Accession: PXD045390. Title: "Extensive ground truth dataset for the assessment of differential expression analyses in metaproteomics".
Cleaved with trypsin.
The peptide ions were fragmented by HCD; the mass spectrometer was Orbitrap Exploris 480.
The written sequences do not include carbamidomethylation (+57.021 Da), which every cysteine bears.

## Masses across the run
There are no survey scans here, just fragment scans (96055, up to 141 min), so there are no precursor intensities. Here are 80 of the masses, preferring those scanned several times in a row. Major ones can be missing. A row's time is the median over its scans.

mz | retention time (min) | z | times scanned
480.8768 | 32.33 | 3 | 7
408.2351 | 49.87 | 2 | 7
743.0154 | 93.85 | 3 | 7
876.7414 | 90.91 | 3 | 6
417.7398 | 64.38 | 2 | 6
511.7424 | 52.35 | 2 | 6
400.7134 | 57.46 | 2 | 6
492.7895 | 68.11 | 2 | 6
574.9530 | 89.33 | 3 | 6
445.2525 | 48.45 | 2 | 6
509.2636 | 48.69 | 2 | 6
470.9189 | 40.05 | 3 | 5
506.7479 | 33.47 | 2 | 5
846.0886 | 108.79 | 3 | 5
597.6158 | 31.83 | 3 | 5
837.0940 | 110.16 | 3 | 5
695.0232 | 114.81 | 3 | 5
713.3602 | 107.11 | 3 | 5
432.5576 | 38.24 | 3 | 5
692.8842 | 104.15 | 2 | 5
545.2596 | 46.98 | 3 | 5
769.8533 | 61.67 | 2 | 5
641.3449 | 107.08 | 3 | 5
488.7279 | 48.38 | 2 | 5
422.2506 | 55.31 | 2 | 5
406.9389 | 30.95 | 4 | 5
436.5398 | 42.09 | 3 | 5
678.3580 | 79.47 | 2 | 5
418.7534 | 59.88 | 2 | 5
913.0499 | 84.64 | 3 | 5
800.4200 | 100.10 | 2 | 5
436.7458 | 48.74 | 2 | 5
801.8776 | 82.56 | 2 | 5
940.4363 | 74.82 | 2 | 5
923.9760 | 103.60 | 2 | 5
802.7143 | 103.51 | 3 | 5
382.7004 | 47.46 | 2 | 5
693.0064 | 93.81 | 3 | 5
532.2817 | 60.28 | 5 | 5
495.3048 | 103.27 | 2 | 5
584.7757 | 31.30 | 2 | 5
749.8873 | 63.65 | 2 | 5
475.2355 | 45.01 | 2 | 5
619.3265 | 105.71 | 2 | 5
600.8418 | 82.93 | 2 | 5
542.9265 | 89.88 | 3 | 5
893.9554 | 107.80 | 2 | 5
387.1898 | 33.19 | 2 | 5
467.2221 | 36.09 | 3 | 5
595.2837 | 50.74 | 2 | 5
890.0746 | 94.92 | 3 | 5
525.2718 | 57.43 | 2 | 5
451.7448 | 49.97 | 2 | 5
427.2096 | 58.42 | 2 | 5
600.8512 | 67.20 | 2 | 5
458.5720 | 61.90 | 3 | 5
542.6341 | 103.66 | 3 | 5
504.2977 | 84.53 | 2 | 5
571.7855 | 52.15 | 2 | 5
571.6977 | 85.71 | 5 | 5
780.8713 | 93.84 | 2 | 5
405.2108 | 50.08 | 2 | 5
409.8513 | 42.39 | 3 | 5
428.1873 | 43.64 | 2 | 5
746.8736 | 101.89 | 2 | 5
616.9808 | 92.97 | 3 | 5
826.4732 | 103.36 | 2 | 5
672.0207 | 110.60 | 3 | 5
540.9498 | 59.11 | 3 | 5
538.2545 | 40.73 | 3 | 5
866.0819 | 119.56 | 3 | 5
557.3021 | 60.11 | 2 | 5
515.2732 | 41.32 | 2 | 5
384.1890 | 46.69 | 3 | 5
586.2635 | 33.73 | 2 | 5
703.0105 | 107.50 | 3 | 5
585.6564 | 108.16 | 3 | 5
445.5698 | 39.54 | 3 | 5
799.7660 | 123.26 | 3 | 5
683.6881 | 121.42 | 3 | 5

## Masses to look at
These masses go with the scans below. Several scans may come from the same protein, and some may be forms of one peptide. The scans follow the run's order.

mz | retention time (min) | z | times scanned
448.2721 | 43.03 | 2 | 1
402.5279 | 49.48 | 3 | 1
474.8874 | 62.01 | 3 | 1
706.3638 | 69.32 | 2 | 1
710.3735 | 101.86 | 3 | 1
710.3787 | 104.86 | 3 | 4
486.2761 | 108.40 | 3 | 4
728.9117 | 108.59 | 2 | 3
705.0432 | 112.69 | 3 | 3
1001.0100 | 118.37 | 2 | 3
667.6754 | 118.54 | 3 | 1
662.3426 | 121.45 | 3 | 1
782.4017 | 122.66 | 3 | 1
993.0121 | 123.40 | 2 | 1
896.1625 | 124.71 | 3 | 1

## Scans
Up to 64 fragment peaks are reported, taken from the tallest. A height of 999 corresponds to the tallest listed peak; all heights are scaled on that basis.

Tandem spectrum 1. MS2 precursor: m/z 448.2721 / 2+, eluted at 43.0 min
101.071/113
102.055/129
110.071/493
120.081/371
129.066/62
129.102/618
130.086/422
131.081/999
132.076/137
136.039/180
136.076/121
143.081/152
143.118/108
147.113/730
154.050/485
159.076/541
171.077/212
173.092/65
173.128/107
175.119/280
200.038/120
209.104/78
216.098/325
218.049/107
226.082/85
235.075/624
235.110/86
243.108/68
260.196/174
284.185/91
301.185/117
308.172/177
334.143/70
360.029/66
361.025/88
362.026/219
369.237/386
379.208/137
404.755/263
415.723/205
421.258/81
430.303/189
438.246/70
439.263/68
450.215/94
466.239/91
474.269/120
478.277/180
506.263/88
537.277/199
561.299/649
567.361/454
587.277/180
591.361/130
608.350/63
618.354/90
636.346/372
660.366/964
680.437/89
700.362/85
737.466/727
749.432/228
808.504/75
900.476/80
Matches:
1) SAGLHAVLK 0.99
Protein: Aminotransferase (cobC, Q1MFG2, Rhizobium johnstonii)
Ion assignments:
101.071  internal-AG-CO
110.071  Imm-H
129.066  internal-AG
129.102  y1-H2O
130.086  y1-NH3
131.081  a2
147.113  y1
159.076  b2
209.104  internal-HA
216.098  b3
260.196  y2
284.185  y5^2
308.172  internal-GLH
369.237  y7^2
379.208  internal-AGLH
404.755  y8^2
421.258  internal-LHAV
430.303  y4
438.246  a5
439.263  precursor-H2O^2
466.239  b5
537.277  b6
567.361  y5
608.350  a7
636.346  b7
737.466  y7
749.432  b8
808.504  y8
Likely co-fragmented peptide: SM[Oxidation]VSAVER, 2+, precursor 447.72. Ions: y1 175.119, b2 235.075, b3 334.143, y4 474.269, y5 561.299, y6 660.366

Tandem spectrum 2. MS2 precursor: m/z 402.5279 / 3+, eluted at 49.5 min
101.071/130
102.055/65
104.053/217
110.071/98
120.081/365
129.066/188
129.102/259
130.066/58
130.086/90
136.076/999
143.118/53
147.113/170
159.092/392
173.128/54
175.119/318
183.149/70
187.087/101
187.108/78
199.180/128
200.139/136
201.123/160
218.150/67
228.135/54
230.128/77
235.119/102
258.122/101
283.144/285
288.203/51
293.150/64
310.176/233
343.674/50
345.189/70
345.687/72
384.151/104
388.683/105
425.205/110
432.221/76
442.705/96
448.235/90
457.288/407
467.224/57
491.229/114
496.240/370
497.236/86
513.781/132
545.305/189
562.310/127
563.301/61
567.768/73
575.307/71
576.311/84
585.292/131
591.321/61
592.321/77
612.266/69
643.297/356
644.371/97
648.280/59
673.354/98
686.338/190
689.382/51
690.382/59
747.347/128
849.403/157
Matches:
1) AGDIYTHLCR 0.99
Protein: Aminotransferase (cobC, Q1MFG2, Rhizobium johnstonii)
Ion assignments:
101.071  a2
110.071  Imm-H
129.066  b2
136.076  Imm-Y
175.119  y1
293.150  y4^2
343.674  y5^2
425.205  y6^2
448.235  y3
567.768  y9^2
585.292  y4
686.338  y5
849.403  y6

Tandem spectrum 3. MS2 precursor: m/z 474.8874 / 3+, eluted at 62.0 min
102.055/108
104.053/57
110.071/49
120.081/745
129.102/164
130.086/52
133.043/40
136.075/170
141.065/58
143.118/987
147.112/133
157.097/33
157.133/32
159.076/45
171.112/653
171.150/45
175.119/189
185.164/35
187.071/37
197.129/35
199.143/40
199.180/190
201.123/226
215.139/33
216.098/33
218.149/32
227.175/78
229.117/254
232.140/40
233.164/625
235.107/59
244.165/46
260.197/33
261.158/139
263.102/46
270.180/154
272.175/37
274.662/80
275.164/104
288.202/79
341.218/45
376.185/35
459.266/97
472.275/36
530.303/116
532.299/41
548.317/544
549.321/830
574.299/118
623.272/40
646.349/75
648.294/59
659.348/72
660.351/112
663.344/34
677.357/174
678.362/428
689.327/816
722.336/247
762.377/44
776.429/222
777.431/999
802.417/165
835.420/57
Matches: no reliable match

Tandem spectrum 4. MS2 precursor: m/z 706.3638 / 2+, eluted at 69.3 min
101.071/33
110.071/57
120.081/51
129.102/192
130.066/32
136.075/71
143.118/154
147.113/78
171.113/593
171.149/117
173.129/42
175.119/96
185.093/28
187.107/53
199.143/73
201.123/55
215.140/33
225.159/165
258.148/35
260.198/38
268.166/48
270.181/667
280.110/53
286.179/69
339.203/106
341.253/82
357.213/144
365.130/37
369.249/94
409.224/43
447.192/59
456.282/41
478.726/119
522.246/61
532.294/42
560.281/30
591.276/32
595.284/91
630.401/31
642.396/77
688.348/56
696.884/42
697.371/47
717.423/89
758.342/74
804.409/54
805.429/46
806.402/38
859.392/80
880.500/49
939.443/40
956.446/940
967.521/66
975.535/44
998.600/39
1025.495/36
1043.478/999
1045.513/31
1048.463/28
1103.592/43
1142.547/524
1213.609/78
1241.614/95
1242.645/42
Matches:
1) VAVVSPTYGEYAR 0.99
Protein: Aminotransferase (cobC, Q1MFG2, Rhizobium johnstonii)
Ion assignments:
136.075  Imm-Y
143.118  a2
171.113  b2
171.149  internal-VV-CO
175.119  y1
185.093  internal-SP
187.107  internal-VS
199.143  internal-VV
270.181  b3
341.253  a4
357.213  internal-AVVS
369.249  b4
456.282  b5
478.726  y8^2
522.246  y9^2
595.284  y5
758.342  y6
859.392  y7
956.446  y8
1043.478  y9
1142.547  y10
1241.614  y11

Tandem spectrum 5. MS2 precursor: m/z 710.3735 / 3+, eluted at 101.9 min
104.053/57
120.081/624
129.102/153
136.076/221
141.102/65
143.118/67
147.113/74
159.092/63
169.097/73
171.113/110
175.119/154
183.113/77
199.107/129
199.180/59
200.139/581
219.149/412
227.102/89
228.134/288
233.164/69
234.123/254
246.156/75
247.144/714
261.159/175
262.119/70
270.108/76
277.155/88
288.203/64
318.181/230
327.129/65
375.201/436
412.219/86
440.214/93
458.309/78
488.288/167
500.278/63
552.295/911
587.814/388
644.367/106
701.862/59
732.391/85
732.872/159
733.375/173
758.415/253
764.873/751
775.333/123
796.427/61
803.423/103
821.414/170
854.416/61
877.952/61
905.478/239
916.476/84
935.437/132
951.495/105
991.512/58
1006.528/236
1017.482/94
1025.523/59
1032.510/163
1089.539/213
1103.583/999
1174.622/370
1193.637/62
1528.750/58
Matches:
1) NLFLLPGDGIGPEAM[Oxidation]GEVRK 0.90
Protein: 3-isopropylmalate dehydrogenase (leuB, Q1MA50, Rhizobium johnstonii)
Ion assignments:
104.053  Imm-M
120.081  Imm-F
129.102  y1-H2O
147.113  y1
200.139  a2
228.134  b2
270.108  internal-PGD
327.129  internal-PGDG
375.201  b3
440.214  internal-PGDGI
488.288  b4
732.872  y15-CH4SO^2
733.375  y15-CH4SO^2+i
764.873  y15^2
821.414  y16^2
877.952  y17^2
951.495  y18^2
1032.510  y9
1089.539  y10
1528.750  y15

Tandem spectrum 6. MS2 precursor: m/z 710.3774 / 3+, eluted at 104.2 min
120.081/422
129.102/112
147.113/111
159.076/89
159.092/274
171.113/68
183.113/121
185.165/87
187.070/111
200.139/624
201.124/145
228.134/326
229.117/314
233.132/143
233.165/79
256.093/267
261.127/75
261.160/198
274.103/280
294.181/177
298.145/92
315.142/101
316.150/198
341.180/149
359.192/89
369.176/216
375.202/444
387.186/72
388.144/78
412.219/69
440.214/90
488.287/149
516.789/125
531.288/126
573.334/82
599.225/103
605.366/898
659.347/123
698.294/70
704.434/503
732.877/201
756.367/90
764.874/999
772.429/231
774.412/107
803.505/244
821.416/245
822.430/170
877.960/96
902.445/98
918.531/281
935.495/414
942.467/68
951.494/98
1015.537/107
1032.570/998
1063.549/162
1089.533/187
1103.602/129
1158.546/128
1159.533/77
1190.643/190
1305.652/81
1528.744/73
The same precursor as scan 5, but 2 min later. Recurring here: scan 5's b4, y1, y10, y15, y15^2, y16^2, y17^2 and y18^2.
Matches:
1) NLFLLPGDGIGPEAM[Oxidation]GEVRK 0.90
Protein: 3-isopropylmalate dehydrogenase (leuB, Q1MA50, Rhizobium johnstonii)
Ion assignments:
120.081  Imm-F
129.102  y1-H2O
147.113  y1
200.139  a2
228.134  b2
359.192  y6-H2O^2
375.202  b3
440.214  internal-PGDGI
488.287  b4
732.877  y15-CH4SO^2
756.367  y15-NH3^2
764.874  y15^2
821.416  y16^2
877.960  y17^2
951.494  y18^2
1089.533  y10
1528.744  y15
Likely co-fragmented peptide: LDSANDVVPTLFK, 2+, precursor 709.88. Ions: b2 229.117, y2 294.181, b3 316.150, b4 387.186, y5 605.366, y6 704.434, y7 803.505, y8 918.531, y9 1032.570, y10 1103.602, y11 1190.643

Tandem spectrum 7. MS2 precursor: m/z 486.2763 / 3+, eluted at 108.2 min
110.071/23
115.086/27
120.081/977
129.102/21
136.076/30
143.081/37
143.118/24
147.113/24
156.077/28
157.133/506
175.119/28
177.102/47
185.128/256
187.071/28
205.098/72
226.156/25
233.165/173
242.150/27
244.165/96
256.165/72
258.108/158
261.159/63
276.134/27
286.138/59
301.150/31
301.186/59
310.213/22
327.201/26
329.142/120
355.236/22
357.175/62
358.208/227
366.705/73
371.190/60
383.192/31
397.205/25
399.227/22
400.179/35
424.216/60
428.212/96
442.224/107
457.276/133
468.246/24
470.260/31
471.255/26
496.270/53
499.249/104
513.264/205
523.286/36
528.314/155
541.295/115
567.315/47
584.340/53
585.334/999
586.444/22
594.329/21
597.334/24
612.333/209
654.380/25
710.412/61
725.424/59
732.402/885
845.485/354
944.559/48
Matches:
1) ALAADAVLFGAVGGPK 0.99
Protein: 3-isopropylmalate dehydrogenase (leuB, Q1MA50, Rhizobium johnstonii)
Ion assignments:
115.086  internal-AA-CO
120.081  Imm-F
129.102  y1-H2O
143.081  internal-AA
147.113  y1
157.133  a2
177.102  internal-FG-CO
185.128  b2
187.071  internal-AD
205.098  internal-FG
226.156  y2-H2O
233.165  internal-LF-CO
244.165  y2
256.165  b3
258.108  internal-AAD
261.159  internal-LF
276.134  internal-FGA
286.138  internal-DAV
301.186  y3
327.201  b4
329.142  internal-AADA
357.175  internal-ADAV
358.208  y4
366.705  y8^2
371.190  internal-LAAD
424.216  b5-H2O
442.224  b5
457.276  y5
513.264  b6
528.314  y6
584.340  a7
585.334  y7
594.329  b7-H2O
612.333  b7
725.424  b8
732.402  y8
845.485  y9
944.559  y10

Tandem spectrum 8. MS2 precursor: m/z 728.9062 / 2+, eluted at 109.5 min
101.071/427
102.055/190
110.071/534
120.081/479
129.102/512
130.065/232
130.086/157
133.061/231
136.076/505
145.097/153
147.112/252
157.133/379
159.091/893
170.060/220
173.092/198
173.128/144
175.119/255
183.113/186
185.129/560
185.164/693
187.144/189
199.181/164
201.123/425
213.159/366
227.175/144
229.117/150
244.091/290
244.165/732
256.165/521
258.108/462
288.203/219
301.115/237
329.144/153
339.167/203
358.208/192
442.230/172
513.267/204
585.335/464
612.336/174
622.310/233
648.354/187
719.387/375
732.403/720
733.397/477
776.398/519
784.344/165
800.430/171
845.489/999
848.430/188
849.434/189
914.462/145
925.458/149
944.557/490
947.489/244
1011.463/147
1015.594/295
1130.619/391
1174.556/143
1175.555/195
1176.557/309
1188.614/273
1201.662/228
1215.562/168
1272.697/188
The same neutral mass as scan 7, in a different charge state. The peaks in common include that scan's b7, y1, y2, y4, y7, y8, y9 and y10.
Matches:
1) ALAADAVLFGAVGGPK 0.90
Protein: 3-isopropylmalate dehydrogenase (leuB, Q1MA50, Rhizobium johnstonii)
Ion assignments:
120.081  Imm-F
129.102  y1-H2O
130.086  y1-NH3
147.112  y1
157.133  a2
185.129  b2
244.165  y2
256.165  b3
258.108  internal-AAD
329.144  internal-AADA
358.208  y4
442.230  b5
513.267  b6
585.335  y7
612.336  b7
732.403  y8
845.489  y9
944.557  y10
1015.594  y11
1130.619  y12
1201.662  y13
1272.697  y14

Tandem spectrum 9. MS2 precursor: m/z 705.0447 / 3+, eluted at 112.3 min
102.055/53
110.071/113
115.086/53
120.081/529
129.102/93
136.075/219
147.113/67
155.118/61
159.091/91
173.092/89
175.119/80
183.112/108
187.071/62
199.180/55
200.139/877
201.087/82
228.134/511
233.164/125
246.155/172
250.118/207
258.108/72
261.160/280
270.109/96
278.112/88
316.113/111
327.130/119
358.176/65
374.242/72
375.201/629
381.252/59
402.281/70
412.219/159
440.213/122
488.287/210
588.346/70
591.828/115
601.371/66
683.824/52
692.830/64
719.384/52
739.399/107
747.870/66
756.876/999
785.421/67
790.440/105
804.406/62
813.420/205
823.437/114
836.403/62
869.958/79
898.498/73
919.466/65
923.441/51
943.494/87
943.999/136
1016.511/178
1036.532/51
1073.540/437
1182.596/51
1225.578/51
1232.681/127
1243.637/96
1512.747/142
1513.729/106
Against scan 5, this peptide measures about 15.99 Da lighter. Shared peaks include scan 5's b2, b3, b4 and y1. Shifted by that mass, divided by the ion's charge: that scan's y9 to 1016.511, y10 to 1073.540, y15 to 1512.747, y15^2 to 756.876, y16^2 to 813.420.
Matches:
1) NLFLLPGDGIGPEAMGEVRK 0.99
Protein: 3-isopropylmalate dehydrogenase (leuB, Q1MA50, Rhizobium johnstonii)
Ion assignments:
102.055  Imm-E
120.081  Imm-F
129.102  y1-H2O
147.113  y1
173.092  internal-EA-CO
187.071  internal-GE
200.139  a2
201.087  internal-EA
228.134  b2
233.164  internal-LF-CO
261.160  internal-LF
270.109  internal-PGD
327.130  internal-PGDG
358.176  b3-NH3
374.242  internal-LFL
375.201  b3
381.252  internal-LLPG
402.281  y3
440.213  internal-PGDGI
488.287  b4
588.346  y5
601.371  b5
719.384  y6
747.870  y15-H2O^2
756.876  y15^2
804.406  y16-H2O^2
813.420  y16^2
869.958  y17^2
919.466  y8
943.494  y18^2
943.999  y18^2+i
1016.511  y9
1073.540  y10
1243.637  y12
1512.747  y15

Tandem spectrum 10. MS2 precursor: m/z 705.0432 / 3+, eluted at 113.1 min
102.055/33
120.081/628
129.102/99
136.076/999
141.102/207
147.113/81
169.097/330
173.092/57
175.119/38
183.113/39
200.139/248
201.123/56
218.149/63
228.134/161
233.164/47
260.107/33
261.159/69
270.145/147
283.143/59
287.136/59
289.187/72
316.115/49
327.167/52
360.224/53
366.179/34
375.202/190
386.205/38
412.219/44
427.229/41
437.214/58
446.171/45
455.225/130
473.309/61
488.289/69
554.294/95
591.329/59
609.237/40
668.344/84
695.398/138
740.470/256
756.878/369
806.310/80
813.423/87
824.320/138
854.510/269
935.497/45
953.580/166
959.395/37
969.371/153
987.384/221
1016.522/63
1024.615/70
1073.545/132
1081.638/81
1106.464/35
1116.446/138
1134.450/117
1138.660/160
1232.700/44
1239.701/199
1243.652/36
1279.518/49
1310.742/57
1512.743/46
The same precursor as scan 9. The peaks in common include scan 9's b4, y1, y9, y10, y12, y15, y15^2 and y16^2.
Matches:
1) NLFLLPGDGIGPEAMGEVRK 0.90
Protein: 3-isopropylmalate dehydrogenase (leuB, Q1MA50, Rhizobium johnstonii)
Ion assignments:
102.055  Imm-E
120.081  Imm-F
129.102  y1-H2O
147.113  y1
200.139  a2
228.134  b2
260.107  internal-AMG
375.202  b3
488.289  b4
756.878  y15^2
813.423  y16^2
1016.522  y9
1073.545  y10
1243.652  y12
1512.743  y15

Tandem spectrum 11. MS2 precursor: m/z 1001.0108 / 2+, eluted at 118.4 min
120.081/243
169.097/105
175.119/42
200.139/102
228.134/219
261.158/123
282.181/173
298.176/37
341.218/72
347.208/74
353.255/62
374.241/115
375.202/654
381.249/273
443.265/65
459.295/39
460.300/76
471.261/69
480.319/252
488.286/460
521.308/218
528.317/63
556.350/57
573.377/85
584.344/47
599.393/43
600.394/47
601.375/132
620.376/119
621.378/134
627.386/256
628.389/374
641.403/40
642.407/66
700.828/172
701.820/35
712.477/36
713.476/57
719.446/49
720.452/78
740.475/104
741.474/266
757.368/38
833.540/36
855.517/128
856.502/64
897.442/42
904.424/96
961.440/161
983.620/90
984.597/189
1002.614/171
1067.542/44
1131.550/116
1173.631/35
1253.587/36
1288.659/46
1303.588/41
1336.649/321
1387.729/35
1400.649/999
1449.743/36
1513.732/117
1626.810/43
Against scan 5, the neutral mass is about 128.09 Da lighter. Shared peaks include that scan's b2, b3 and b4. Moved by the same mass, divided by the ion's charge: that scan's y9 to 904.424 (y8 here), y10 to 961.440 (y9 here), y15 to 1400.649 (y14 here), y15^2 to 700.828 (y14^2 here), y16^2 to 757.368 (y15^2 here).
Matches:
1) NLFLLPGDGIGPEAM[Oxidation]GEVR 0.99
Protein: 3-isopropylmalate dehydrogenase (leuB, Q1MA50, Rhizobium johnstonii)
Ion assignments:
120.081  Imm-F
175.119  y1
200.139  a2
228.134  b2
261.158  internal-LF
347.208  a3
374.241  internal-LFL
375.202  b3
381.249  internal-LLPG
471.261  b4-NH3
488.286  b4
573.377  a5
584.344  b5-NH3
601.375  b5
700.828  y14^2
757.368  y15^2
897.442  y9-CH4SO
904.424  y8
961.440  y9
1067.542  y11-CH4SO
1131.550  y11
1303.588  y13
1336.649  y14-CH4SO
1400.649  y14
1513.732  y15
1626.810  y16

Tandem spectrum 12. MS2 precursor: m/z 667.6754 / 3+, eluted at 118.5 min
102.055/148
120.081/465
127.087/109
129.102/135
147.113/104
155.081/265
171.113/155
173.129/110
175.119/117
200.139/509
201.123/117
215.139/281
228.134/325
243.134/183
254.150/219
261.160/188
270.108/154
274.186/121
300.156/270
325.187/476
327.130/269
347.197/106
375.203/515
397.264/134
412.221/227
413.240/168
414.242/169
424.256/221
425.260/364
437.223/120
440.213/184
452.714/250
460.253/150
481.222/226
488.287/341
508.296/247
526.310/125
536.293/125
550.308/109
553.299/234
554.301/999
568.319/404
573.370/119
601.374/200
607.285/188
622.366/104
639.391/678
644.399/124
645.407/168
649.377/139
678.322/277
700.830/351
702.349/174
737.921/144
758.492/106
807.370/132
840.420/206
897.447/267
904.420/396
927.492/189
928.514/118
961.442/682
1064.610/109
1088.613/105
Same neutral mass as scan 11, in a different charge state and at about the same time. The peaks in common include that scan's b2, b3, b4, b5, y1, y8, y9 and y14^2.
Matches:
1) NLFLLPGDGIGPEAM[Oxidation]GEVR 0.99
Protein: 3-isopropylmalate dehydrogenase (leuB, Q1MA50, Rhizobium johnstonii)
Ion assignments:
102.055  Imm-E
120.081  Imm-F
175.119  y1
200.139  a2
228.134  b2
270.108  internal-PGD
274.186  y2
325.187  internal-GIGP
327.130  internal-PGDG
375.203  b3
440.213  internal-PGDGI
452.714  y8^2
460.253  y4
481.222  y9^2
488.287  b4
601.374  b5
607.285  y5
678.322  y6
700.830  y14^2
807.370  y7
840.420  y8-CH4SO
897.447  y9-CH4SO
904.420  y8
927.492  b9
961.442  y9

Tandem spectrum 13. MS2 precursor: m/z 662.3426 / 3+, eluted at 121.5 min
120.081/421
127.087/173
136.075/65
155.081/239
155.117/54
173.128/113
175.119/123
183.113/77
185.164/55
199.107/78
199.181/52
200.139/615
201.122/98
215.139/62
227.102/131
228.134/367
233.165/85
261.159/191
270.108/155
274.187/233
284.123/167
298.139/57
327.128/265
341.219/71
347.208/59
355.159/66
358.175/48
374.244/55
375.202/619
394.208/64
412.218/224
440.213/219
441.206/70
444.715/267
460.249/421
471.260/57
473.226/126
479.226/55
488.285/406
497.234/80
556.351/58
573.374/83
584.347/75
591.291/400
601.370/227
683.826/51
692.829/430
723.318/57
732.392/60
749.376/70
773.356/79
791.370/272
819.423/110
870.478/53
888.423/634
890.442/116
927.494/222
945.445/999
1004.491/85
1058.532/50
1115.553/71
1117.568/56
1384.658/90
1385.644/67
Against scan 12, this peptide measures about 16.00 Da lighter. Shared peaks include that scan's b2, b3, b4, b5, b9, y1, y2 and y4. Moved by the same mass, divided by the ion's charge: that scan's y5 to 591.291, y7 to 791.370, y8 to 888.423, y8^2 to 444.715, y9 to 945.445.
Matches:
1) NLFLLPGDGIGPEAMGEVR 0.99
Protein: 3-isopropylmalate dehydrogenase (leuB, Q1MA50, Rhizobium johnstonii)
Ion assignments:
120.081  Imm-F
127.087  internal-PG-CO
155.081  internal-PG
175.119  y1
199.107  internal-PE-CO
200.139  a2
227.102  internal-PE
228.134  b2
233.165  internal-LF-CO
261.159  internal-LF
270.108  internal-PGD
274.187  y2
284.123  internal-GPE
298.139  internal-PEA
327.128  internal-PGDG
347.208  a3
355.159  internal-GPEA
358.175  b3-NH3
374.244  internal-LFL
375.202  b3
440.213  internal-PGDGI
444.715  y8^2
460.249  y4
471.260  b4-NH3
473.226  y9^2
488.285  b4
497.234  internal-PGDGIG
573.374  a5
584.347  b5-NH3
591.291  y5
601.370  b5
683.826  y14-H2O^2
692.829  y14^2
749.376  y15^2
773.356  y7-H2O
791.370  y7
870.478  b8
888.423  y8
927.494  b9
945.445  y9
1058.532  y10
1115.553  y11
1384.658  y14

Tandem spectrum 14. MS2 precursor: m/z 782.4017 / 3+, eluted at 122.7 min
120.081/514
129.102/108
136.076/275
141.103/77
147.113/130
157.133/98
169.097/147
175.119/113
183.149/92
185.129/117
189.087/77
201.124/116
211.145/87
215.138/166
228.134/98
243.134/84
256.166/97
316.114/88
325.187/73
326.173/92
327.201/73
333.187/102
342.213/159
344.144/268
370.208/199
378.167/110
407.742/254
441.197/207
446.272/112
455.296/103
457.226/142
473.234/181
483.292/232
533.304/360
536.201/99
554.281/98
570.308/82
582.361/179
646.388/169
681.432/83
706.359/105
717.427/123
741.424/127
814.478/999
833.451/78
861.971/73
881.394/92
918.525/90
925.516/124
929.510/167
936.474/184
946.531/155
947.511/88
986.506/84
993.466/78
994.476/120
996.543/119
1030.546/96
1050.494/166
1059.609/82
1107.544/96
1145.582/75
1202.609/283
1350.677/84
Matches:
1) AAGGLLVVDEAFGDTDPALSLASR 0.99
Protein: Aminotransferase (cobC, Q1MFG2, Rhizobium johnstonii)
Ion assignments:
120.081  Imm-F
141.103  internal-PA-CO
157.133  internal-AL-CO
169.097  internal-PA
175.119  y1
185.129  internal-AL
201.124  internal-LS
228.134  internal-GGL
316.114  internal-DEA
333.187  y3
342.213  a5
370.208  b5
407.742  y8^2
446.272  y4
455.296  a6
483.292  b6
533.304  y5
582.361  b7
646.388  y6
681.432  b8
717.427  y7
814.478  y8
929.510  y9
996.543  b11
1030.546  y10
1145.582  y11
1202.609  y12
Likely co-fragmented peptide: IDDLLLEMFPDNK, 2+, precursor 781.89. Ions: y1 147.113, b3 344.144, b4 457.226, y4 473.234, y8 993.466

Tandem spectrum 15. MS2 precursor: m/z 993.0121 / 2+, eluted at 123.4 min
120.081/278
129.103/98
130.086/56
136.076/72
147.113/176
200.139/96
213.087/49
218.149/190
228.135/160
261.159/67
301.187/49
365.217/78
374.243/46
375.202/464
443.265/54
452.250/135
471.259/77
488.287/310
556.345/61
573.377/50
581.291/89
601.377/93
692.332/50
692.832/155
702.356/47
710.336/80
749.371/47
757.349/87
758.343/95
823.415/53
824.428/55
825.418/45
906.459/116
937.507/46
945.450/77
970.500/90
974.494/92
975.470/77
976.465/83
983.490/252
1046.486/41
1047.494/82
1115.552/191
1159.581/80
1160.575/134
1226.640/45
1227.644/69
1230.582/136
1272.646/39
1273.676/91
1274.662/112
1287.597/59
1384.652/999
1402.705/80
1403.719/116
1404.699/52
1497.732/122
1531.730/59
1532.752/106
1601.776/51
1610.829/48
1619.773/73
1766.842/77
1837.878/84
The same neutral mass as scan 13, at another charge, but 2 min later. Shared peaks include scan 13's b3, b4, b5, y9, y11, y14, y14^2 and y15^2.
Matches:
1) NLFLLPGDGIGPEAMGEVR 0.90
Protein: 3-isopropylmalate dehydrogenase (leuB, Q1MA50, Rhizobium johnstonii)
Ion assignments:
120.081  Imm-F
200.139  a2
228.135  b2
261.159  internal-LF
374.243  internal-LFL
375.202  b3
471.259  b4-NH3
488.287  b4
573.377  a5
601.377  b5
692.832  y14^2
749.371  y15^2
945.450  y9
1115.552  y11
1230.582  y12
1287.597  y13
1384.652  y14
1497.732  y15
1610.829  y16

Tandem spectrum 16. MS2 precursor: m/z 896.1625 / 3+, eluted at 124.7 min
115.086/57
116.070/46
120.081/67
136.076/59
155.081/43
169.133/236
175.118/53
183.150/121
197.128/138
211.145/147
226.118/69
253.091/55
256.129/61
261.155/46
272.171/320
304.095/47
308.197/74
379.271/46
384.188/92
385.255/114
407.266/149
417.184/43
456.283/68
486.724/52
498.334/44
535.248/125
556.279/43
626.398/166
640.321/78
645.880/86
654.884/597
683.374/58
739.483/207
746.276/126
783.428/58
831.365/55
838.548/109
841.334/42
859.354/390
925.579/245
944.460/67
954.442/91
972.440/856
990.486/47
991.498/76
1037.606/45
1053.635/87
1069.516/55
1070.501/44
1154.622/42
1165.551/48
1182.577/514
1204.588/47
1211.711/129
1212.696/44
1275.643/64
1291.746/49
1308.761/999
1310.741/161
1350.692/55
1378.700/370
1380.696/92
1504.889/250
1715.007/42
Matches:
1) DHYGSGEILPLPVPGTQSVIQLLPR 0.90
Protein: Aminotransferase (cobC, Q1MFG2, Rhizobium johnstonii)
Ion assignments:
136.076  Imm-Y
155.081  internal-PG
169.133  internal-PV-CO
175.118  y1
183.150  internal-LP-CO
197.128  internal-PV
211.145  internal-LP
253.091  b2
256.129  internal-PGT
272.171  y2
308.197  internal-PLP
384.188  internal-PGTQ
385.255  y3
407.266  internal-PLPV
486.724  b9^2
498.334  y4
535.248  b10^2
626.398  y5
640.321  b12^2
645.880  y12-H2O^2
654.884  y12^2
739.483  y6
746.276  b7
831.365  a8
838.548  y7
841.334  b8-H2O
859.354  b8
925.579  y8
954.442  b9-H2O
972.440  b9
1053.635  y9
1182.577  b11
1211.711  y11
1291.746  y12-NH3
1308.761  y12
1378.700  b13
1504.889  y14
1715.007  y16

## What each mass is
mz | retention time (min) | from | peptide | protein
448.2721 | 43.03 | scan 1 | SAGLHAVLK | cobC
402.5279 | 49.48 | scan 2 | AGDIYTHLCR | cobC
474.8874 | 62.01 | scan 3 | not assigned | -
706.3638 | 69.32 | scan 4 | VAVVSPTYGEYAR | cobC
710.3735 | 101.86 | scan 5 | NLFLLPGDGIGPEAM[Oxidation]GEVRK | leuB
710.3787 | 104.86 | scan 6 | NLFLLPGDGIGPEAM[Oxidation]GEVRK | leuB
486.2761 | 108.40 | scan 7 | ALAADAVLFGAVGGPK | leuB
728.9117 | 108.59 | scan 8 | ALAADAVLFGAVGGPK | leuB
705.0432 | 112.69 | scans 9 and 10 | NLFLLPGDGIGPEAMGEVRK | leuB
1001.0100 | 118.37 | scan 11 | NLFLLPGDGIGPEAM[Oxidation]GEVR | leuB
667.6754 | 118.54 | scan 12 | NLFLLPGDGIGPEAM[Oxidation]GEVR | leuB
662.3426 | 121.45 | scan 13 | NLFLLPGDGIGPEAMGEVR | leuB
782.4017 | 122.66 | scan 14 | AAGGLLVVDEAFGDTDPALSLASR | cobC
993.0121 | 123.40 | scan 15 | NLFLLPGDGIGPEAMGEVR | leuB
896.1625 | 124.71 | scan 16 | DHYGSGEILPLPVPGTQSVIQLLPR | cobC

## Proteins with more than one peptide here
- Scans 1, 2, 4, 14 and 16: 5 peptides of Aminotransferase (cobC, Q1MFG2, Rhizobium johnstonii). These scans cover residues 65-89, 124-136, 188-211, 284-292 and 313-322 of its 360 residues.
- Scans 5, 6, 7, 8, 9, 10, 11, 12, 13 and 15: 3 peptides of 3-isopropylmalate dehydrogenase (leuB, Q1MA50, Rhizobium johnstonii). These scans cover residues 5-24 and 64-79 of its 370 residues.